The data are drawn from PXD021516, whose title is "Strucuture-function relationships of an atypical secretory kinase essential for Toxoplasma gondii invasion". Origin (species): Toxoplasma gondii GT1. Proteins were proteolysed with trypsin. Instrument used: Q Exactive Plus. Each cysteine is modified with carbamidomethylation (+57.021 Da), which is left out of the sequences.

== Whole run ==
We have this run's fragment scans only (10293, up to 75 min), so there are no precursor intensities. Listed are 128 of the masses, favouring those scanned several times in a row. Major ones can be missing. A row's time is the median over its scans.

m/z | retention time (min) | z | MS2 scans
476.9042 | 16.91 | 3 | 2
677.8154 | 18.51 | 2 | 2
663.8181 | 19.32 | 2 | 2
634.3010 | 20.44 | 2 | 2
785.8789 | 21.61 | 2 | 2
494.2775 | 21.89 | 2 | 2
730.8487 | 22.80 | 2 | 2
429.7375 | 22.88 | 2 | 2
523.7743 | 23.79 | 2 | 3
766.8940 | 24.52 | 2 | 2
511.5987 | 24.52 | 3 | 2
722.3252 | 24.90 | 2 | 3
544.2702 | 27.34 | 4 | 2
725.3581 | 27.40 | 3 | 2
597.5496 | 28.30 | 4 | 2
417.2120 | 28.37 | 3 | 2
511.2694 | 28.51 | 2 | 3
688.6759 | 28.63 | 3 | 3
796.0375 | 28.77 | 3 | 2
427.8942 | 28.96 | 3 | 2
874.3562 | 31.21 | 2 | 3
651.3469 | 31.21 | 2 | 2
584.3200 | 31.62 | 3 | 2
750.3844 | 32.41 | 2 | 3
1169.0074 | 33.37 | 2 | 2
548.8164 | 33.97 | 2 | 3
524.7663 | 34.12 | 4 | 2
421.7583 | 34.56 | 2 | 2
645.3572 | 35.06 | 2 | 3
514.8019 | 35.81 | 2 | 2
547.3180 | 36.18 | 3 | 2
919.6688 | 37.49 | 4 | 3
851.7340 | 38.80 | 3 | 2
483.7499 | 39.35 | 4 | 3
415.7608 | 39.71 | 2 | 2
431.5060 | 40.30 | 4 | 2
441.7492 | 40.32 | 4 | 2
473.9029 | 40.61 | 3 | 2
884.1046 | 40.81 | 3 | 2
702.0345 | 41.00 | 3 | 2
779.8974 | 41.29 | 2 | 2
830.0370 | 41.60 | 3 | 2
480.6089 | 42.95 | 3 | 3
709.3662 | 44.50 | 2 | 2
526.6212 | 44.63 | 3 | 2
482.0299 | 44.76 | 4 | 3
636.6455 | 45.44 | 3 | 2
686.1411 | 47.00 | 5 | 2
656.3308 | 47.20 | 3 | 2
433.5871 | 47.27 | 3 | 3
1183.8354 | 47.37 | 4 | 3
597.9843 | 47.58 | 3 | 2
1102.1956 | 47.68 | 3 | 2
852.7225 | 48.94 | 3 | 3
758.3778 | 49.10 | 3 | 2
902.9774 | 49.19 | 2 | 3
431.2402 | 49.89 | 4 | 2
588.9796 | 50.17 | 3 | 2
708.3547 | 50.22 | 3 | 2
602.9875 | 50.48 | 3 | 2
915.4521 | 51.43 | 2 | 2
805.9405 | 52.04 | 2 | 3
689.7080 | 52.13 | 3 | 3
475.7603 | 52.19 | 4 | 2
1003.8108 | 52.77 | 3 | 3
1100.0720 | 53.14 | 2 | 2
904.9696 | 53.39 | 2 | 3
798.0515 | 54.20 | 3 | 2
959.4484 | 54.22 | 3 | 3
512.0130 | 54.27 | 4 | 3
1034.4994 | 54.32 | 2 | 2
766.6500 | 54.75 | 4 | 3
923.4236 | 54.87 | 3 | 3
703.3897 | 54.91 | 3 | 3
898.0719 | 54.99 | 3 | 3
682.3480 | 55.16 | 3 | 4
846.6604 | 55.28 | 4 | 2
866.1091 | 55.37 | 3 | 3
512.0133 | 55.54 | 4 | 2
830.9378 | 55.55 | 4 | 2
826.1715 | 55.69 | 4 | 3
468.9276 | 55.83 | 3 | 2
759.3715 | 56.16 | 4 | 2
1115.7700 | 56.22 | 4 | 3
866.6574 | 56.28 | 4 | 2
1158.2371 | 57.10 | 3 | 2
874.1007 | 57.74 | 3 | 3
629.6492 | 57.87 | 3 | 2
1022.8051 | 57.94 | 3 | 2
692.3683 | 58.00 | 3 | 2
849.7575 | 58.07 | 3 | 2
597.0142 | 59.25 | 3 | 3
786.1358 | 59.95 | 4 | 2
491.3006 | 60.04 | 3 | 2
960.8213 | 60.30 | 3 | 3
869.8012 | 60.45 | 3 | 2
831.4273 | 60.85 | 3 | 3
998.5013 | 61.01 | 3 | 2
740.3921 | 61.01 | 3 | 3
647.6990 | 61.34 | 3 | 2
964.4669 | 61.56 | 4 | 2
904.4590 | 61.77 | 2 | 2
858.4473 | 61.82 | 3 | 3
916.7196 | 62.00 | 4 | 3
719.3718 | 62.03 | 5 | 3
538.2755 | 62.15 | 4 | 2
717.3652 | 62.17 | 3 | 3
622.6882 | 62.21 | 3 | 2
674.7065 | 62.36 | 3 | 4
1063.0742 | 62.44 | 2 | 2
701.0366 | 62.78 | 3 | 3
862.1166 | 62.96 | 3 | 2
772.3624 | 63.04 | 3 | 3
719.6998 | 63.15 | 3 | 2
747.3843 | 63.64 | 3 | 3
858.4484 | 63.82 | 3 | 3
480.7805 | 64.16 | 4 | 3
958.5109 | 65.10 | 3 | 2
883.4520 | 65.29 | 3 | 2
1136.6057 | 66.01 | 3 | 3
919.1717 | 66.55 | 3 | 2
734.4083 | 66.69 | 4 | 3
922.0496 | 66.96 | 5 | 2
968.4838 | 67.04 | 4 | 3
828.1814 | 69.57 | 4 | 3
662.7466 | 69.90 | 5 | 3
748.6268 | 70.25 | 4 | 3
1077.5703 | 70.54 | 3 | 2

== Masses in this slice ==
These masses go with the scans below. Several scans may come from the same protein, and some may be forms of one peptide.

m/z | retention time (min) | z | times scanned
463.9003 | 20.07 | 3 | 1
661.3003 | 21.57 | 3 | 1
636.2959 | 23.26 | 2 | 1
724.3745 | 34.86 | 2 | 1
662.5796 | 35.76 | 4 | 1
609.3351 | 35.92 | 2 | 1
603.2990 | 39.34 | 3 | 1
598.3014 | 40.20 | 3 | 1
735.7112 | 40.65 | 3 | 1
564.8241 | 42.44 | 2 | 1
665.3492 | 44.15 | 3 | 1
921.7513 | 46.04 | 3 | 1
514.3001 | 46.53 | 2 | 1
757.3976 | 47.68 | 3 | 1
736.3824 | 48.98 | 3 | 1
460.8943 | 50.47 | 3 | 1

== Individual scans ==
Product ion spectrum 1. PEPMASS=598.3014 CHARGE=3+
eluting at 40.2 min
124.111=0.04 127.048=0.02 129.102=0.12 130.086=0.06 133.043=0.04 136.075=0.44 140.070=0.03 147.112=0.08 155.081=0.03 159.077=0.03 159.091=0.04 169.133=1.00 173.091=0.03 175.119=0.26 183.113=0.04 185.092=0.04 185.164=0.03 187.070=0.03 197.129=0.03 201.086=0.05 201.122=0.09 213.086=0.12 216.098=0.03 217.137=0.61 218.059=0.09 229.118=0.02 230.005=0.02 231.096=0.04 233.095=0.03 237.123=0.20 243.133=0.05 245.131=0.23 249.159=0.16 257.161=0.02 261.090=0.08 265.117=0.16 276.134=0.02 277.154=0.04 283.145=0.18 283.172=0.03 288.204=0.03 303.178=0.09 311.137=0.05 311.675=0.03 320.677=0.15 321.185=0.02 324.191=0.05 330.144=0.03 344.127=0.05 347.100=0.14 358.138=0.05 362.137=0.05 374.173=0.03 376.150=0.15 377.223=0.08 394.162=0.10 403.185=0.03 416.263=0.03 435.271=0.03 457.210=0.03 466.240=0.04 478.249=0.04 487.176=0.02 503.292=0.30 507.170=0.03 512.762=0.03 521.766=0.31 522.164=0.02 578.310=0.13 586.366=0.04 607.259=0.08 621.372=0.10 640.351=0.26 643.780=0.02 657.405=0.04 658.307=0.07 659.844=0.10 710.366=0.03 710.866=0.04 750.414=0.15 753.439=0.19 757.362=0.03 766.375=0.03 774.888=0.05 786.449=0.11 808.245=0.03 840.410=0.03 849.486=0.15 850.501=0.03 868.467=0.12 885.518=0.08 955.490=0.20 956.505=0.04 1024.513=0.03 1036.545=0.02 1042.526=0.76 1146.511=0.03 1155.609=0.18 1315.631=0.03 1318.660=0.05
Peak labels:
mz,ion
175.12,y1
303.18,y2
416.26,y3
503.29,y4
640.35,y5
320.68,y5 2+
753.44,y6
377.22,y6 2+
868.47,y7
955.49,y8
478.25,y8 2+
1042.53,y9
521.77,y9 2+
1155.61,y10
578.31,y10 2+
1318.66,y11
659.84,y11 2+
710.37,y12 2+
774.89,y13 2+
840.41,y14 2+
245.13,b2
374.17,b3
311.68,y5-H2O 2+
1024.51,y9-H2O
512.76,y9-H2O 2+
766.38,y13-NH3 2+
457.21,b4-H2O
217.14,a2
183.11,int(IS-H2O)
201.12,int(IS)
213.09,int(ET-H2O)
229.12,int(DI)
231.10,int(ET)
233.10,int(ME-CO)
237.12,int(TY-CO)
249.16,int(YI-CO)
261.09,int(ME)
265.12,int(TY)
277.15,int(YI)
344.13,int(MET-H2O)
362.14,int(MET)
376.15,int(ETY-H2O)
394.16,int(ETY)
466.24,int(HSIQ)
136.08,Y immonium
710.87,y12 2+ 13C
Candidates, best first:
1. LMETYISSDIHSIQR	confident

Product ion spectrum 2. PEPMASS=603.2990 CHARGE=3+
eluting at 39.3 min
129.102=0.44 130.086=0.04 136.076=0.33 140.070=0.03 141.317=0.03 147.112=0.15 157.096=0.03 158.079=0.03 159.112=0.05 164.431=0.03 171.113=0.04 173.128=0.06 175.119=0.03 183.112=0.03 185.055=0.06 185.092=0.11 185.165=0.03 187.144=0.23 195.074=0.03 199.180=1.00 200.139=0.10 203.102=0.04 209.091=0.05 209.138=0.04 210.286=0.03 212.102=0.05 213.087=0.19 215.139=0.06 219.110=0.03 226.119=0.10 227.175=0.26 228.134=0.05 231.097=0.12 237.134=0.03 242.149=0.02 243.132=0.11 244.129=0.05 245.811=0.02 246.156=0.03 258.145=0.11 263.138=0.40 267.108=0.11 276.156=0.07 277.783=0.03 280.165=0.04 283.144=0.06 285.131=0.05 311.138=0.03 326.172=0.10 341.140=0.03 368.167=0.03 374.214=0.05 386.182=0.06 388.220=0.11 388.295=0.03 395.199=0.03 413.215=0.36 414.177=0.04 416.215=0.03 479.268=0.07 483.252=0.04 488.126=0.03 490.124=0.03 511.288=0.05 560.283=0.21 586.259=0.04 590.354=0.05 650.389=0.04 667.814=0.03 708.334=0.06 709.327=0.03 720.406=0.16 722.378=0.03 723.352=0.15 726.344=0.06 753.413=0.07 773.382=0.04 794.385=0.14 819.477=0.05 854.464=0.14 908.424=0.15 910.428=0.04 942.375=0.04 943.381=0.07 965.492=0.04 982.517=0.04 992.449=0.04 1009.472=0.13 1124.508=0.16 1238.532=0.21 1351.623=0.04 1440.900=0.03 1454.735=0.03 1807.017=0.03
Peak labels:
mz,ion
147.11,y1
276.16,y2
413.22,y3
560.28,y4
723.35,y5
794.39,y6
908.42,y7
1009.47,y8
1124.51,y9
1238.53,y10
1351.62,y11
227.18,b2
129.10,y1-H2O
130.09,y1-NH3
258.15,y2-H2O
395.20,y3-H2O
992.45,y8-NH3
667.81,y11-NH3 2+
199.18,a2
187.14,int(TL-CO)
200.14,int(LN-CO)
203.10,int(ET-CO)
213.09,int(ET-H2O)
215.14,int(TL)
228.13,int(LN)
231.10,int(ET)
243.13,int(IE)
267.11,int(HE)
283.14,int(YF-CO)
311.14,int(YF)
414.18,int(FHE)
136.08,Y immonium
Candidates, best first:
1. LIETLNDTNAYFHEK	confident

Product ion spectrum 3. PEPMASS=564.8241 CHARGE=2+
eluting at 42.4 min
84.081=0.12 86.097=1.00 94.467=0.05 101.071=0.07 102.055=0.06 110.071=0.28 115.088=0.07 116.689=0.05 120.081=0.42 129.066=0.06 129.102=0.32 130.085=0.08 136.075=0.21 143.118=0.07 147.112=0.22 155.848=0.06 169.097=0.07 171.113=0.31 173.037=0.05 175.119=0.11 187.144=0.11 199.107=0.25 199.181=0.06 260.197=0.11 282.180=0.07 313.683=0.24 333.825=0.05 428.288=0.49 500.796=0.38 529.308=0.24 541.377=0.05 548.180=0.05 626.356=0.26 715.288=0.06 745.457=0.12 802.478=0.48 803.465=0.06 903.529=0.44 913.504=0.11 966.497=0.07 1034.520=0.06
Peak labels:
mz,ion
147.11,y1
260.20,y2
428.29,y4
541.38,y5
745.46,y7
802.48,y8
903.53,y9
500.80,y10 2+
129.07,b2
129.10,y1-H2O
130.09,y1-NH3
101.07,a2
169.10,int(AP)
171.11,int(PT-CO)
199.11,int(PT)
282.18,int(LPA)
84.08,K-NH3 immonium
86.10,L/I immonium
120.08,F immonium
Candidates, best first:
1. GAPTGGFLPALK	confident

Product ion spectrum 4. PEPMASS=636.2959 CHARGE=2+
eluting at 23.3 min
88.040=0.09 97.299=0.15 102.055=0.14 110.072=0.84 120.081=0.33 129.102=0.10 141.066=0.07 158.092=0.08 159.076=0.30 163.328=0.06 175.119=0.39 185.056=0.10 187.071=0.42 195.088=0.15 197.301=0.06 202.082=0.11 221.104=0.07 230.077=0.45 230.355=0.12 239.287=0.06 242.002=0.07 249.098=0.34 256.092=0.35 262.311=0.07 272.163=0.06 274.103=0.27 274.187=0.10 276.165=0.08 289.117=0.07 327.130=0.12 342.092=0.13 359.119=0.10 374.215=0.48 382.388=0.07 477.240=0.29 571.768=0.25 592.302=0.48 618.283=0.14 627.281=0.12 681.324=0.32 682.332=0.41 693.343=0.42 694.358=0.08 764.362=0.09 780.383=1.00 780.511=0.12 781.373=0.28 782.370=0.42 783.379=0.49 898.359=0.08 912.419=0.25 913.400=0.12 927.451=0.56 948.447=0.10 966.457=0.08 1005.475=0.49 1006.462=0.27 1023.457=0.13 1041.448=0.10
Peak labels:
mz,ion
175.12,y1
276.17,y2
592.30,y6
693.34,y7
780.38,y8
927.45,y9
187.07,b2
274.10,b3
158.09,y1-NH3
256.09,b3-H2O
327.13,b4-H2O
159.08,a2
627.28,precursor-H2O 2+
102.06,E immonium
120.08,F immonium
Candidates, best first:
1. GESAFSTGASTTR	confident

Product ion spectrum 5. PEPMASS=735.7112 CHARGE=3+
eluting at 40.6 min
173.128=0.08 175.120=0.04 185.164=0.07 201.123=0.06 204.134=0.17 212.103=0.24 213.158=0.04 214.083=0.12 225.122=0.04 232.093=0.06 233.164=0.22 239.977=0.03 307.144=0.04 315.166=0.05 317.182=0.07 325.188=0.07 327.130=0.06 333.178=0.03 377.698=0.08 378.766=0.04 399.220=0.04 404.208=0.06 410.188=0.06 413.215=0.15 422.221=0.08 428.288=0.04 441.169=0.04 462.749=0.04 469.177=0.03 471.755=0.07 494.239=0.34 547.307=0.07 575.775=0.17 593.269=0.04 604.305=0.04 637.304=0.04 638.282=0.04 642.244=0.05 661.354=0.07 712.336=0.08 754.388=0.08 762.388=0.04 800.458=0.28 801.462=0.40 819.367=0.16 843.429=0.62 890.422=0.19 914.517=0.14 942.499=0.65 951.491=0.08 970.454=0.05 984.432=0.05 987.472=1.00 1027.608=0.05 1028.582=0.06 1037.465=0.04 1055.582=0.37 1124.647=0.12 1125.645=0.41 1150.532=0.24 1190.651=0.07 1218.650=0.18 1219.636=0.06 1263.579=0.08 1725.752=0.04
Peak labels:
mz,ion
204.13,y2
333.18,y3
547.31,y5
661.35,y6
890.42,y8
987.47,y9
494.24,y9 2+
1150.53,y10
575.78,y10 2+
843.43,b8
422.22,b8 2+
942.50,b9
471.76,b9 2+
1055.58,b10
1218.65,b11
315.17,y3-H2O
970.45,y9-NH3
754.39,b7-H2O
377.70,b7-H2O 2+
413.22,b8-H2O 2+
462.75,b9-H2O 2+
1190.65,a11
173.13,int(SI-CO)
185.16,int(VL-CO)
201.12,int(SI)
212.10,int(PN)
213.16,int(VL)
327.13,int(PND)
Candidates, best first:
1. QRAESISAVLYPNDNTLEGK	probable

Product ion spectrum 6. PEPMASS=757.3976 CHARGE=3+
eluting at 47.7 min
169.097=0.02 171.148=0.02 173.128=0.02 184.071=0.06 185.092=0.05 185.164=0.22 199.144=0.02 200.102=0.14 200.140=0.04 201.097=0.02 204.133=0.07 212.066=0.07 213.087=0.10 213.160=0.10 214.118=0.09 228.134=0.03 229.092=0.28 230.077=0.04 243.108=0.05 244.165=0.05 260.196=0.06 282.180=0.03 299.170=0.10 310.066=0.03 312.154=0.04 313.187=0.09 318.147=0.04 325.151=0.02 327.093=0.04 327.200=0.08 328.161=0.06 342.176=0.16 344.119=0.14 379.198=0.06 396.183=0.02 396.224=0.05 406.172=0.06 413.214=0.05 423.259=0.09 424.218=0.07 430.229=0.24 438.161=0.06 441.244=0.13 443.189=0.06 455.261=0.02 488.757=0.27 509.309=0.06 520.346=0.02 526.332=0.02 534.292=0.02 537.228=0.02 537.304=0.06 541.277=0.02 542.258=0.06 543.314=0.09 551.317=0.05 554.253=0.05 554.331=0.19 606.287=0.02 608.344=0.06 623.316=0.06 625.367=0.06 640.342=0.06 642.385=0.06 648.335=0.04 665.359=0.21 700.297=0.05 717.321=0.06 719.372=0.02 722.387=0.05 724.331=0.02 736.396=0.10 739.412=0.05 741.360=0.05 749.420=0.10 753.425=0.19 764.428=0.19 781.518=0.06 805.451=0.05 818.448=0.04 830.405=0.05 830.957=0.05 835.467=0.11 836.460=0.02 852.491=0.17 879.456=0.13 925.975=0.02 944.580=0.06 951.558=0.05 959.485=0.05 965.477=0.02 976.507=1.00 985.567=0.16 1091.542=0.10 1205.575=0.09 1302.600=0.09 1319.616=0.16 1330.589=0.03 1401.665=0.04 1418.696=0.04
Peak labels:
mz,ion
260.20,y2
423.26,y3
551.32,y4
665.36,y5
764.43,y6
879.46,y7
976.51,y8
488.76,y8 2+
1091.54,y9
1205.58,y10
1319.62,y11
1418.70,y12
213.16,b2
327.20,b3
441.24,b4
554.33,b5
625.37,b6
753.43,b7
852.49,b8
951.56,b9
534.29,y4-NH3
648.34,y5-NH3
959.49,y8-NH3
1302.60,y11-NH3
1401.67,y12-NH3
424.22,b4-NH3
537.30,b5-NH3
608.34,b6-NH3
736.40,b7-NH3
835.47,b8-NH3
185.16,a2
526.33,a5
171.15,int(VV-CO)
185.09,int(DP-CO)
199.14,int(VV)
200.10,int(AQ)
200.14,int(NI-CO)
201.10,int(NN-CO)
213.09,int(DP)
214.12,int(VN)
228.13,int(NI)
229.09,int(NN)
230.08,int(ND)
243.11,int(NQ)
299.17,int(NIA)
312.15,int(PDV)
313.19,int(IAQ)
328.16,int(VNN)
342.18,int(NNI)
344.12,int(NND)
406.17,int(NQY)
413.21,int(NNIA)
443.19,int(VNND)
554.25,int(PDVNQ)
717.32,int(PDVNQY)
Candidates, best first:
1. LVNNIAQVVNNDPDVNQYLK	confident

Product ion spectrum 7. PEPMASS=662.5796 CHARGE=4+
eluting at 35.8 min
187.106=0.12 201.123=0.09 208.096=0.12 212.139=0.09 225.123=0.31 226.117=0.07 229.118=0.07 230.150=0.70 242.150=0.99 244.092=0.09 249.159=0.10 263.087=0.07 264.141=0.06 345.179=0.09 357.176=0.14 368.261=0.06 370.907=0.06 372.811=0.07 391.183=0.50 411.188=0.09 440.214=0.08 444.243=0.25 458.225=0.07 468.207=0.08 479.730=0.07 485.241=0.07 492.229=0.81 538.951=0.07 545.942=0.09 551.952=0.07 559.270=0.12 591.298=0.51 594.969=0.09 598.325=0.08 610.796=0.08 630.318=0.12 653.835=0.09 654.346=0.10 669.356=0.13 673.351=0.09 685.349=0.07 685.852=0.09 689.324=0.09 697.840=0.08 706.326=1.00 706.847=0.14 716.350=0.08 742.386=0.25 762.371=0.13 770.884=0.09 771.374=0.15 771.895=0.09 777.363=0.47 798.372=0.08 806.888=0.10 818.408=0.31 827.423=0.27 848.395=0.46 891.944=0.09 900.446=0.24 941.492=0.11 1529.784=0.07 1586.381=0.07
Peak labels:
mz,ion
263.09,y2
391.18,y3
492.23,y4
591.30,y5
706.33,y6
777.36,y7
848.40,y8
689.32,y13 2+
242.15,b2
485.24,b4
598.33,b5
669.36,b6
742.39,b13 2+
900.45,b16 2+
479.73,y9-H2O 2+
225.12,b2-NH3
468.21,b4-NH3
827.42,b15-H2O 2+
891.94,b16-NH3 2+
201.12,int(VT)
212.14,int(TK-H2O)
229.12,int(DL)
230.15,int(TK)
244.09,int(QD)
345.18,int(TKD)
357.18,int(QDL)
444.24,int(DVTK)
Candidates, best first:
1. LQQDLAVIDHHVNSTQAADVTKDE	confident

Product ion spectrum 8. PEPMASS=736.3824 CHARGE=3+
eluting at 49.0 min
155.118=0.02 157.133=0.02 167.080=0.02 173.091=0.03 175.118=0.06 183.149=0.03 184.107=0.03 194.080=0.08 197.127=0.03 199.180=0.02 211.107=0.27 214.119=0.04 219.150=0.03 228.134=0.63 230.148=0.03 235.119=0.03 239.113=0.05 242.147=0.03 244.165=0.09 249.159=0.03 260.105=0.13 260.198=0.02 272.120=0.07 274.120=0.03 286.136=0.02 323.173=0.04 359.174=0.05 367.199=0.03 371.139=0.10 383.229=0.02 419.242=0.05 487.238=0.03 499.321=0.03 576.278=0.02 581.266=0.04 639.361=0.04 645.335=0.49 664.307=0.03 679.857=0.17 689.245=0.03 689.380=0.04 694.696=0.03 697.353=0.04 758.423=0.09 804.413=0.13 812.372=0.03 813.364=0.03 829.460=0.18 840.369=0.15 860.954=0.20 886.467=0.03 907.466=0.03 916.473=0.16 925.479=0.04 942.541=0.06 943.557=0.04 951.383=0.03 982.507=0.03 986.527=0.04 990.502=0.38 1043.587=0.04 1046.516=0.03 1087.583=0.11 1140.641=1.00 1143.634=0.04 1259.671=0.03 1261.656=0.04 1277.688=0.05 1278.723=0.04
Peak labels:
mz,ion
175.12,y1
419.24,y3
645.34,y5
323.17,y5 2+
758.42,y6
829.46,y7
942.54,y8
1043.59,y9
1140.64,y10
1277.69,y11
639.36,y11 2+
804.41,y14 2+
860.95,y15 2+
990.50,y17 2+
228.13,b2
359.17,b3
487.24,b4
916.47,y16-NH3 2+
211.11,b2-NH3
235.12,int(HP)
239.11,int(TH)
242.15,int(QL)
260.11,int(QM)
383.23,int(PTIA)
Candidates, best first:
1. VQMQLNDTHPTIAIPELMR	confident

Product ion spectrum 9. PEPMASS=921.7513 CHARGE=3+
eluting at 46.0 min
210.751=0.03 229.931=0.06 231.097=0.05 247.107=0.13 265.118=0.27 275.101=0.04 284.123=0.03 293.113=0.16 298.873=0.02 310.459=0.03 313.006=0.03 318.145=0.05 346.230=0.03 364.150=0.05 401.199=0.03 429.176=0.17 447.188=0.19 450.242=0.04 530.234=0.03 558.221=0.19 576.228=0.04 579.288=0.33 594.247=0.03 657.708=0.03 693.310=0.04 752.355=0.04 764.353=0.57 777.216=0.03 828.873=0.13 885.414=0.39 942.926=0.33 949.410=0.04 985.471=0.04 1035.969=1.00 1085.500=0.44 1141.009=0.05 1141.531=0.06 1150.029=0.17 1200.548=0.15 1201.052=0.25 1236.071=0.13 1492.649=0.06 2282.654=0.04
Peak labels:
mz,ion
450.24,y3
579.29,y4
985.47,y8
764.35,y12 2+
828.87,y13 2+
885.41,y14 2+
942.93,y15 2+
1035.97,y16 2+
1085.50,y17 2+
1150.03,y18 2+
1200.55,y19 2+
1236.07,y20 2+
293.11,b2
364.15,b3
594.25,b5
693.31,b6
1141.01,y18-H2O 2+
275.10,b2-H2O
447.19,b4-H2O
576.23,b5-H2O
265.12,a2
231.10,int(TE)
401.20,int(ATEV)
1201.05,y19 2+ 13C
Candidates, best first:
1. EYATEVWDIEPCERPPPDEFQR	confident

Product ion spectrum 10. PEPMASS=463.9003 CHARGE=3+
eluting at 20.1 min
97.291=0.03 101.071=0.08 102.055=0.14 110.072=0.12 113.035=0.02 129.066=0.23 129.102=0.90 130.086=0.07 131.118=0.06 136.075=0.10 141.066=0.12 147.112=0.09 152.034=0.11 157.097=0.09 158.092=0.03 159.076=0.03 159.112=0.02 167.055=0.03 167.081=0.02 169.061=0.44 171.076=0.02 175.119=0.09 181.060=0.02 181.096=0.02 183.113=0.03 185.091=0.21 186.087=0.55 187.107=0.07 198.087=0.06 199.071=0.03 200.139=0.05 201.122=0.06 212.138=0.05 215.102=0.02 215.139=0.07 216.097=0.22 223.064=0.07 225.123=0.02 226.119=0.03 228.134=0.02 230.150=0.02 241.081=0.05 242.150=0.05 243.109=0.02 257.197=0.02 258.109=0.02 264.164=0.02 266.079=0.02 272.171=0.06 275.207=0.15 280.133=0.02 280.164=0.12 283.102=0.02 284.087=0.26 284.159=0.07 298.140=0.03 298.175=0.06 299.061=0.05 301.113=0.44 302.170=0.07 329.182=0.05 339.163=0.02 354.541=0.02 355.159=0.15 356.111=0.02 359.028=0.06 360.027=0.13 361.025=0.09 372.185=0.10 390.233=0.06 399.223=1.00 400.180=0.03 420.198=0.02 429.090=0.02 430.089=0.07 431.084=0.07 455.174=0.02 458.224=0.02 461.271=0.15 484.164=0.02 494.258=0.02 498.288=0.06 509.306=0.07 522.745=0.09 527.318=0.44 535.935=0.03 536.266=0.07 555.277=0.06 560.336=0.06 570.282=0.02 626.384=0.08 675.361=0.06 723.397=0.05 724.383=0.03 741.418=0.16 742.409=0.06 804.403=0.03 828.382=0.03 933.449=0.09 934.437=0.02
Peak labels:
mz,ion
147.11,y1
275.21,y2
390.23,y3
461.27,y4
560.34,y5
675.36,y6
804.40,y7
933.45,y8
216.10,b2
329.18,b3
129.10,y1-H2O
130.09,y1-NH3
257.20,y2-H2O
187.11,y3-NH3 2+
522.75,y9-NH3 2+
198.09,b2-H2O
199.07,b2-NH3
458.22,precursor-NH3 3+
101.07,Q immonium
102.06,E immonium
Candidates, best first:
1. TNLQEEDVADKK	probable

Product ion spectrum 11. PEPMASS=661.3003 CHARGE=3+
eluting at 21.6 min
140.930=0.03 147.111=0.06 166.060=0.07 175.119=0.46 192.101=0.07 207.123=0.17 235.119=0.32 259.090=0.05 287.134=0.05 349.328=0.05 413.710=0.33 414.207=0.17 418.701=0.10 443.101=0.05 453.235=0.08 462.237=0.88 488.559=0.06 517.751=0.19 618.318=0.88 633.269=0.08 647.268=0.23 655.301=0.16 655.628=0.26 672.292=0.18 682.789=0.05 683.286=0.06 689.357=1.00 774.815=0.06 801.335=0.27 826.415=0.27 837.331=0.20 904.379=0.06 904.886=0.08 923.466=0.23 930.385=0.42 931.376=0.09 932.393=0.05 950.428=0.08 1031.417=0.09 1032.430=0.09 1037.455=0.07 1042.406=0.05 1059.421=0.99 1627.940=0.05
Peak labels:
mz,ion
175.12,y1
618.32,y6
689.36,y7
826.42,y8
413.71,y8 2+
923.47,y9
462.24,y9 2+
414.21,b4
672.29,b6
801.34,b7
930.39,b8
1059.42,b9
647.27,b11 2+
682.79,b12 2+
904.38,b17 2+
287.13,y2-NH3
453.24,y9-H2O 2+
517.75,y10-H2O 2+
904.89,y17-NH3 2+
774.82,b15-NH3 2+
655.30,precursor-H2O 3+
655.63,precursor-NH3 3+
207.12,int(PH-CO)
235.12,int(PH)
259.09,int(EE)
683.29,b12 2+ 13C
Candidates, best first:
1. RAGEEEEEEPHAGGSIER	confident

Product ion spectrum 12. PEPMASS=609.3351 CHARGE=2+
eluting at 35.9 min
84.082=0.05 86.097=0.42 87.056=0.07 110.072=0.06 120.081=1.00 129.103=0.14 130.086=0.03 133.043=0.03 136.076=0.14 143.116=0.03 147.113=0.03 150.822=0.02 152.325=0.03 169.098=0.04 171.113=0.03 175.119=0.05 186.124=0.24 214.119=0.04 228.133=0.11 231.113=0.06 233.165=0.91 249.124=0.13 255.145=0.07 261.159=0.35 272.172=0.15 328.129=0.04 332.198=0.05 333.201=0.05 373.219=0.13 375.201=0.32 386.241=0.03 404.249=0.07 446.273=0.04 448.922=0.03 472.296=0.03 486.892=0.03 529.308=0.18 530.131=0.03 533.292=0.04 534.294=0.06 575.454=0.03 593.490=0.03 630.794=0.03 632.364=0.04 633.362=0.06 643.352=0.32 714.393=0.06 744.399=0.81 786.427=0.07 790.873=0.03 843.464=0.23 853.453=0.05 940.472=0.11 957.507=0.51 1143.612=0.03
Peak labels:
mz,ion
175.12,y1
272.17,y2
373.22,y3
529.31,y5
643.35,y6
744.40,y7
843.46,y8
957.51,y9
261.16,b2
375.20,b3
255.15,y2-NH3
940.47,y9-NH3
233.17,a2
186.12,int(NV-CO)
214.12,int(NV)
228.13,int(LN)
86.10,L/I immonium
87.06,N immonium
120.08,F immonium
Candidates, best first:
1. FLNVTNGVTPR	confident

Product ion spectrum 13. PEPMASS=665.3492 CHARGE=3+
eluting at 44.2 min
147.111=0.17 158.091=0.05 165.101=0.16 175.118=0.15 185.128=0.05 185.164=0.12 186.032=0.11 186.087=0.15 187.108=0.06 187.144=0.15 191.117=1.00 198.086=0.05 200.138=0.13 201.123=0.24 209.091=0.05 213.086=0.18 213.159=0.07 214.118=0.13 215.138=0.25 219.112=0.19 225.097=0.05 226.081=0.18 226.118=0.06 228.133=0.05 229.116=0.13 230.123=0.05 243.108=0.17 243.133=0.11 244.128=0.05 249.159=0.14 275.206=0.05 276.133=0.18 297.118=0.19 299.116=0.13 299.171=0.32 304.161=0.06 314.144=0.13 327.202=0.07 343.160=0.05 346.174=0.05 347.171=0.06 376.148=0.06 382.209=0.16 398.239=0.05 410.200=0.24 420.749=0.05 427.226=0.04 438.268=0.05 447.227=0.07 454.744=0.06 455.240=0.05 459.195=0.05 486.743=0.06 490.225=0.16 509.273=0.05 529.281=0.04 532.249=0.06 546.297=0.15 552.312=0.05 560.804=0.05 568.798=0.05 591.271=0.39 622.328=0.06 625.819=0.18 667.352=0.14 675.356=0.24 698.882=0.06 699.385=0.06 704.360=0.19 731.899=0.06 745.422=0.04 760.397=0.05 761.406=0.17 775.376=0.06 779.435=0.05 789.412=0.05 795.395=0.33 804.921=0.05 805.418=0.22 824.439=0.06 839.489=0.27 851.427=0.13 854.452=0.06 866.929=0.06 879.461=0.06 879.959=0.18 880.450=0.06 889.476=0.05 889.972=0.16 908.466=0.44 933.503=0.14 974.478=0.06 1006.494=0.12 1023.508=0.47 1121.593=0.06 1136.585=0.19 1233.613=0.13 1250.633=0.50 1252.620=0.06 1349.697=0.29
Peak labels:
mz,ion
147.11,y1
275.21,y2
438.27,y3
552.31,y4
795.40,y6
454.74,y7 2+
1023.51,y8
1136.59,y9
568.80,y9 2+
1250.63,y10
625.82,y10 2+
1349.70,y11
675.36,y11 2+
731.90,y12 2+
824.44,y14 2+
219.11,b2
347.17,b3
532.25,b5
1233.61,y10-NH3
879.46,y15-H2O 2+
879.96,y15-NH3 2+
191.12,a2
299.17,int(NAL)
314.14,int(QNA)
327.20,int(LVN)
343.16,int(NLD)
398.24,int(NALV)
427.23,int(QNAL)
Candidates, best first:
1. AFQNALVNLDIENNYKK	confident

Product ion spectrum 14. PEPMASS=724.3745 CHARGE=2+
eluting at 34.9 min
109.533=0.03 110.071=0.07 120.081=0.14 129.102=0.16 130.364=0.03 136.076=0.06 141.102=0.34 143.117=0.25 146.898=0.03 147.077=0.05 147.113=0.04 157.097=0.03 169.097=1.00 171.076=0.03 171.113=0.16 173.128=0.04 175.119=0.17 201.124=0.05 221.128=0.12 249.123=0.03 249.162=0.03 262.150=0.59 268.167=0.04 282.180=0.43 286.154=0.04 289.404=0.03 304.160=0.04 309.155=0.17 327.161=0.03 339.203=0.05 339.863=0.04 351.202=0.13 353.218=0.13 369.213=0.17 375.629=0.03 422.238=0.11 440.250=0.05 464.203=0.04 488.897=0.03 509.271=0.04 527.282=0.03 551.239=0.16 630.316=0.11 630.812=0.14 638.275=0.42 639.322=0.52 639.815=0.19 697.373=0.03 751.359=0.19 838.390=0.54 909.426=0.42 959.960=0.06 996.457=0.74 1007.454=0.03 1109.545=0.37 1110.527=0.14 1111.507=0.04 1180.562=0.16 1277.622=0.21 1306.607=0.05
Peak labels:
mz,ion
175.12,y1
262.15,y2
464.20,y4
551.24,y5
638.28,y6
751.36,y7
838.39,y8
909.43,y9
996.46,y10
1109.55,y11
1277.62,y13
639.32,y13 2+
171.11,b2
268.17,b3
339.20,b4
630.32,y13-H2O 2+
630.81,y13-NH3 2+
143.12,a2
141.10,int(PA-CO)
169.10,int(PA)
173.13,int(LS-CO)
201.12,int(LS)
282.18,int(PAL)
369.21,int(PALS)
440.25,int(PALSA)
527.28,int(PALSAS)
Candidates, best first:
1. AVPALSASLSSSDSR	confident

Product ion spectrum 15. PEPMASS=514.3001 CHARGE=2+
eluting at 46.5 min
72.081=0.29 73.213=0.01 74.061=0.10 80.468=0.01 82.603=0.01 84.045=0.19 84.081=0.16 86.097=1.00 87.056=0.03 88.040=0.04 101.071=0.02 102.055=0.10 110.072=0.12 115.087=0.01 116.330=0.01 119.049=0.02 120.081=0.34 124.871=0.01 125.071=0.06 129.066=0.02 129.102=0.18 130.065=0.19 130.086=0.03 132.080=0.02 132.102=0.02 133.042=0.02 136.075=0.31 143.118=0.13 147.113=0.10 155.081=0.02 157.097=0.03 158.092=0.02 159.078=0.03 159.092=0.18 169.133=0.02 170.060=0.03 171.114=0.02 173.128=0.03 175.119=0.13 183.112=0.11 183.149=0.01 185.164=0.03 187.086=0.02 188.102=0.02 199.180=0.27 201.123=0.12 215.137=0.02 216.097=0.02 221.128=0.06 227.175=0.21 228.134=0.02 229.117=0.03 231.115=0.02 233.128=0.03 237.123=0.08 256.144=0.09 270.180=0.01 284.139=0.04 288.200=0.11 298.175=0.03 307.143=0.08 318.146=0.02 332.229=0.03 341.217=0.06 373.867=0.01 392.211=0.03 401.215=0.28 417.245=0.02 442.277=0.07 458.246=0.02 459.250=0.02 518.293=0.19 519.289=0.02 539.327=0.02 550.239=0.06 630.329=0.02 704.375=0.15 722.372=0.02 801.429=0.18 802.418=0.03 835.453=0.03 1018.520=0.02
Peak labels:
mz,ion
175.12,y1
288.20,y2
417.25,y3
518.29,y4
704.38,y5
801.43,y6
401.22,y6 2+
227.18,b2
158.09,y1-NH3
392.21,y6-H2O 2+
199.18,a2
256.14,int(PW-CO)
284.14,int(PW)
74.06,T immonium
84.05,E-H2O immonium
86.10,L/I immonium
102.06,E immonium
159.09,W immonium
Candidates, best first:
1. LLPWTELR	confident

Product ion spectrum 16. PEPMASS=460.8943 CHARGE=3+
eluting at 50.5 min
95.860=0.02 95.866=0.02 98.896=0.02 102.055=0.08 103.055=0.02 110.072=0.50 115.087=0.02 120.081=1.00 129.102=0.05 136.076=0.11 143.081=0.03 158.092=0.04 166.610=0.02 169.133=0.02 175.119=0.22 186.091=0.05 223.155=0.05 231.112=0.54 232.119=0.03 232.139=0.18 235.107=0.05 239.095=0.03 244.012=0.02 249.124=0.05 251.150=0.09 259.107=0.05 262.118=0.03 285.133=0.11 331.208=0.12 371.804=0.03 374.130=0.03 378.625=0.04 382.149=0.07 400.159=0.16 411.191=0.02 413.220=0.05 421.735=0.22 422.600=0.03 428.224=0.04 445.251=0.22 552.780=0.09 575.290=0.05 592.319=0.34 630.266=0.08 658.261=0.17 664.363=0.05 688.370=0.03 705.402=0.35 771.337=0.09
Peak labels:
mz,ion
175.12,y1
232.14,y2
331.21,y3
445.25,y4
592.32,y5
705.40,y6
421.74,y7 2+
552.78,y9 2+
158.09,y1-NH3
428.22,y4-NH3
575.29,y5-NH3
688.37,y6-NH3
413.22,y7-NH3 2+
259.11,b2-H2O
374.13,b3-H2O
658.26,b5-H2O
771.34,b6-H2O
102.06,a1
249.12,a2
223.16,int(HL-CO)
251.15,int(HL)
262.12,int(FN)
285.13,int(FH)
400.16,int(DFH)
110.07,H immonium
120.08,F immonium
Candidates, best first:
1. EFDFHLFNVGR	confident

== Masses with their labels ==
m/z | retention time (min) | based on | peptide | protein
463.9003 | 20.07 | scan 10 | TNLQEEDVADKK | RNA-splicing ligase RtcB homolog (A0A125YNQ4)
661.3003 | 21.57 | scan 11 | RAGEEEEEEPHAGGSIER | Ubiquitin family protein (S7W3R9)
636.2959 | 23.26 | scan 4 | GESAFSTGASTTR | Ubiquitin family protein (S7W3R9)
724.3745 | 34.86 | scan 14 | AVPALSASLSSSDSR | Ubiquitin family protein (S7W3R9)
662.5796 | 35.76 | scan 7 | LQQDLAVIDHHVNSTQAADVTKDE | Uncharacterized protein (S7UN87)
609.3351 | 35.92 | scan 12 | FLNVTNGVTPR | Alpha-1,4 glucan phosphorylase (S7UT34)
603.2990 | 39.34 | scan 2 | LIETLNDTNAYFHEK | Alpha-1,4 glucan phosphorylase (S7UT34)
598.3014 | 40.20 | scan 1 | LMETYISSDIHSIQR | Alpha-1,4 glucan phosphorylase (S7UT34)
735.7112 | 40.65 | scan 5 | QRAESISAVLYPNDNTLEGK | Alpha-1,4 glucan phosphorylase (S7UT34)
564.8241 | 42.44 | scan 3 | GAPTGGFLPALK | RNA-splicing ligase RtcB homolog (A0A125YNQ4)
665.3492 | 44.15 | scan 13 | AFQNALVNLDIENNYKK | Alpha-1,4 glucan phosphorylase (S7UT34)
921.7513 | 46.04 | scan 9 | EYATEVWDIEPCERPPPDEFQR | Alpha-1,4 glucan phosphorylase (S7UT34)
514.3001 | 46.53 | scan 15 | LLPWTELR | Ubiquitin family protein (S7W3R9)
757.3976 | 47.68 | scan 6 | LVNNIAQVVNNDPDVNQYLK | Alpha-1,4 glucan phosphorylase (S7UT34)
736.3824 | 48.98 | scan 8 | VQMQLNDTHPTIAIPELMR | Alpha-1,4 glucan phosphorylase (S7UT34)
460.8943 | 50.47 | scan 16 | EFDFHLFNVGR | Alpha-1,4 glucan phosphorylase (S7UT34)

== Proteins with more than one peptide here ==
- Scans 1, 2, 5, 6, 8, 9, 12, 13 and 16: 9 peptides of Alpha-1,4 glucan phosphorylase (TGGT1_310670, S7UT34). These scans cover residues 58-72, 106-120, 137-153, 300-310, 319-338, 375-393, 526-536, 674-693 and 878-899 of its 912 residues.
- Scans 3 and 10: 2 peptides of RNA-splicing ligase RtcB homolog (TGGT1_207450, A0A125YNQ4). These scans cover residues 70-81 and 143-154 of its 519 residues.
- Scans 4, 11, 14 and 15: 4 peptides of Ubiquitin family protein (TGGT1_212820, S7W3R9). These scans cover residues 259-273, 289-301, 354-371 and 565-572 of its 1158 residues.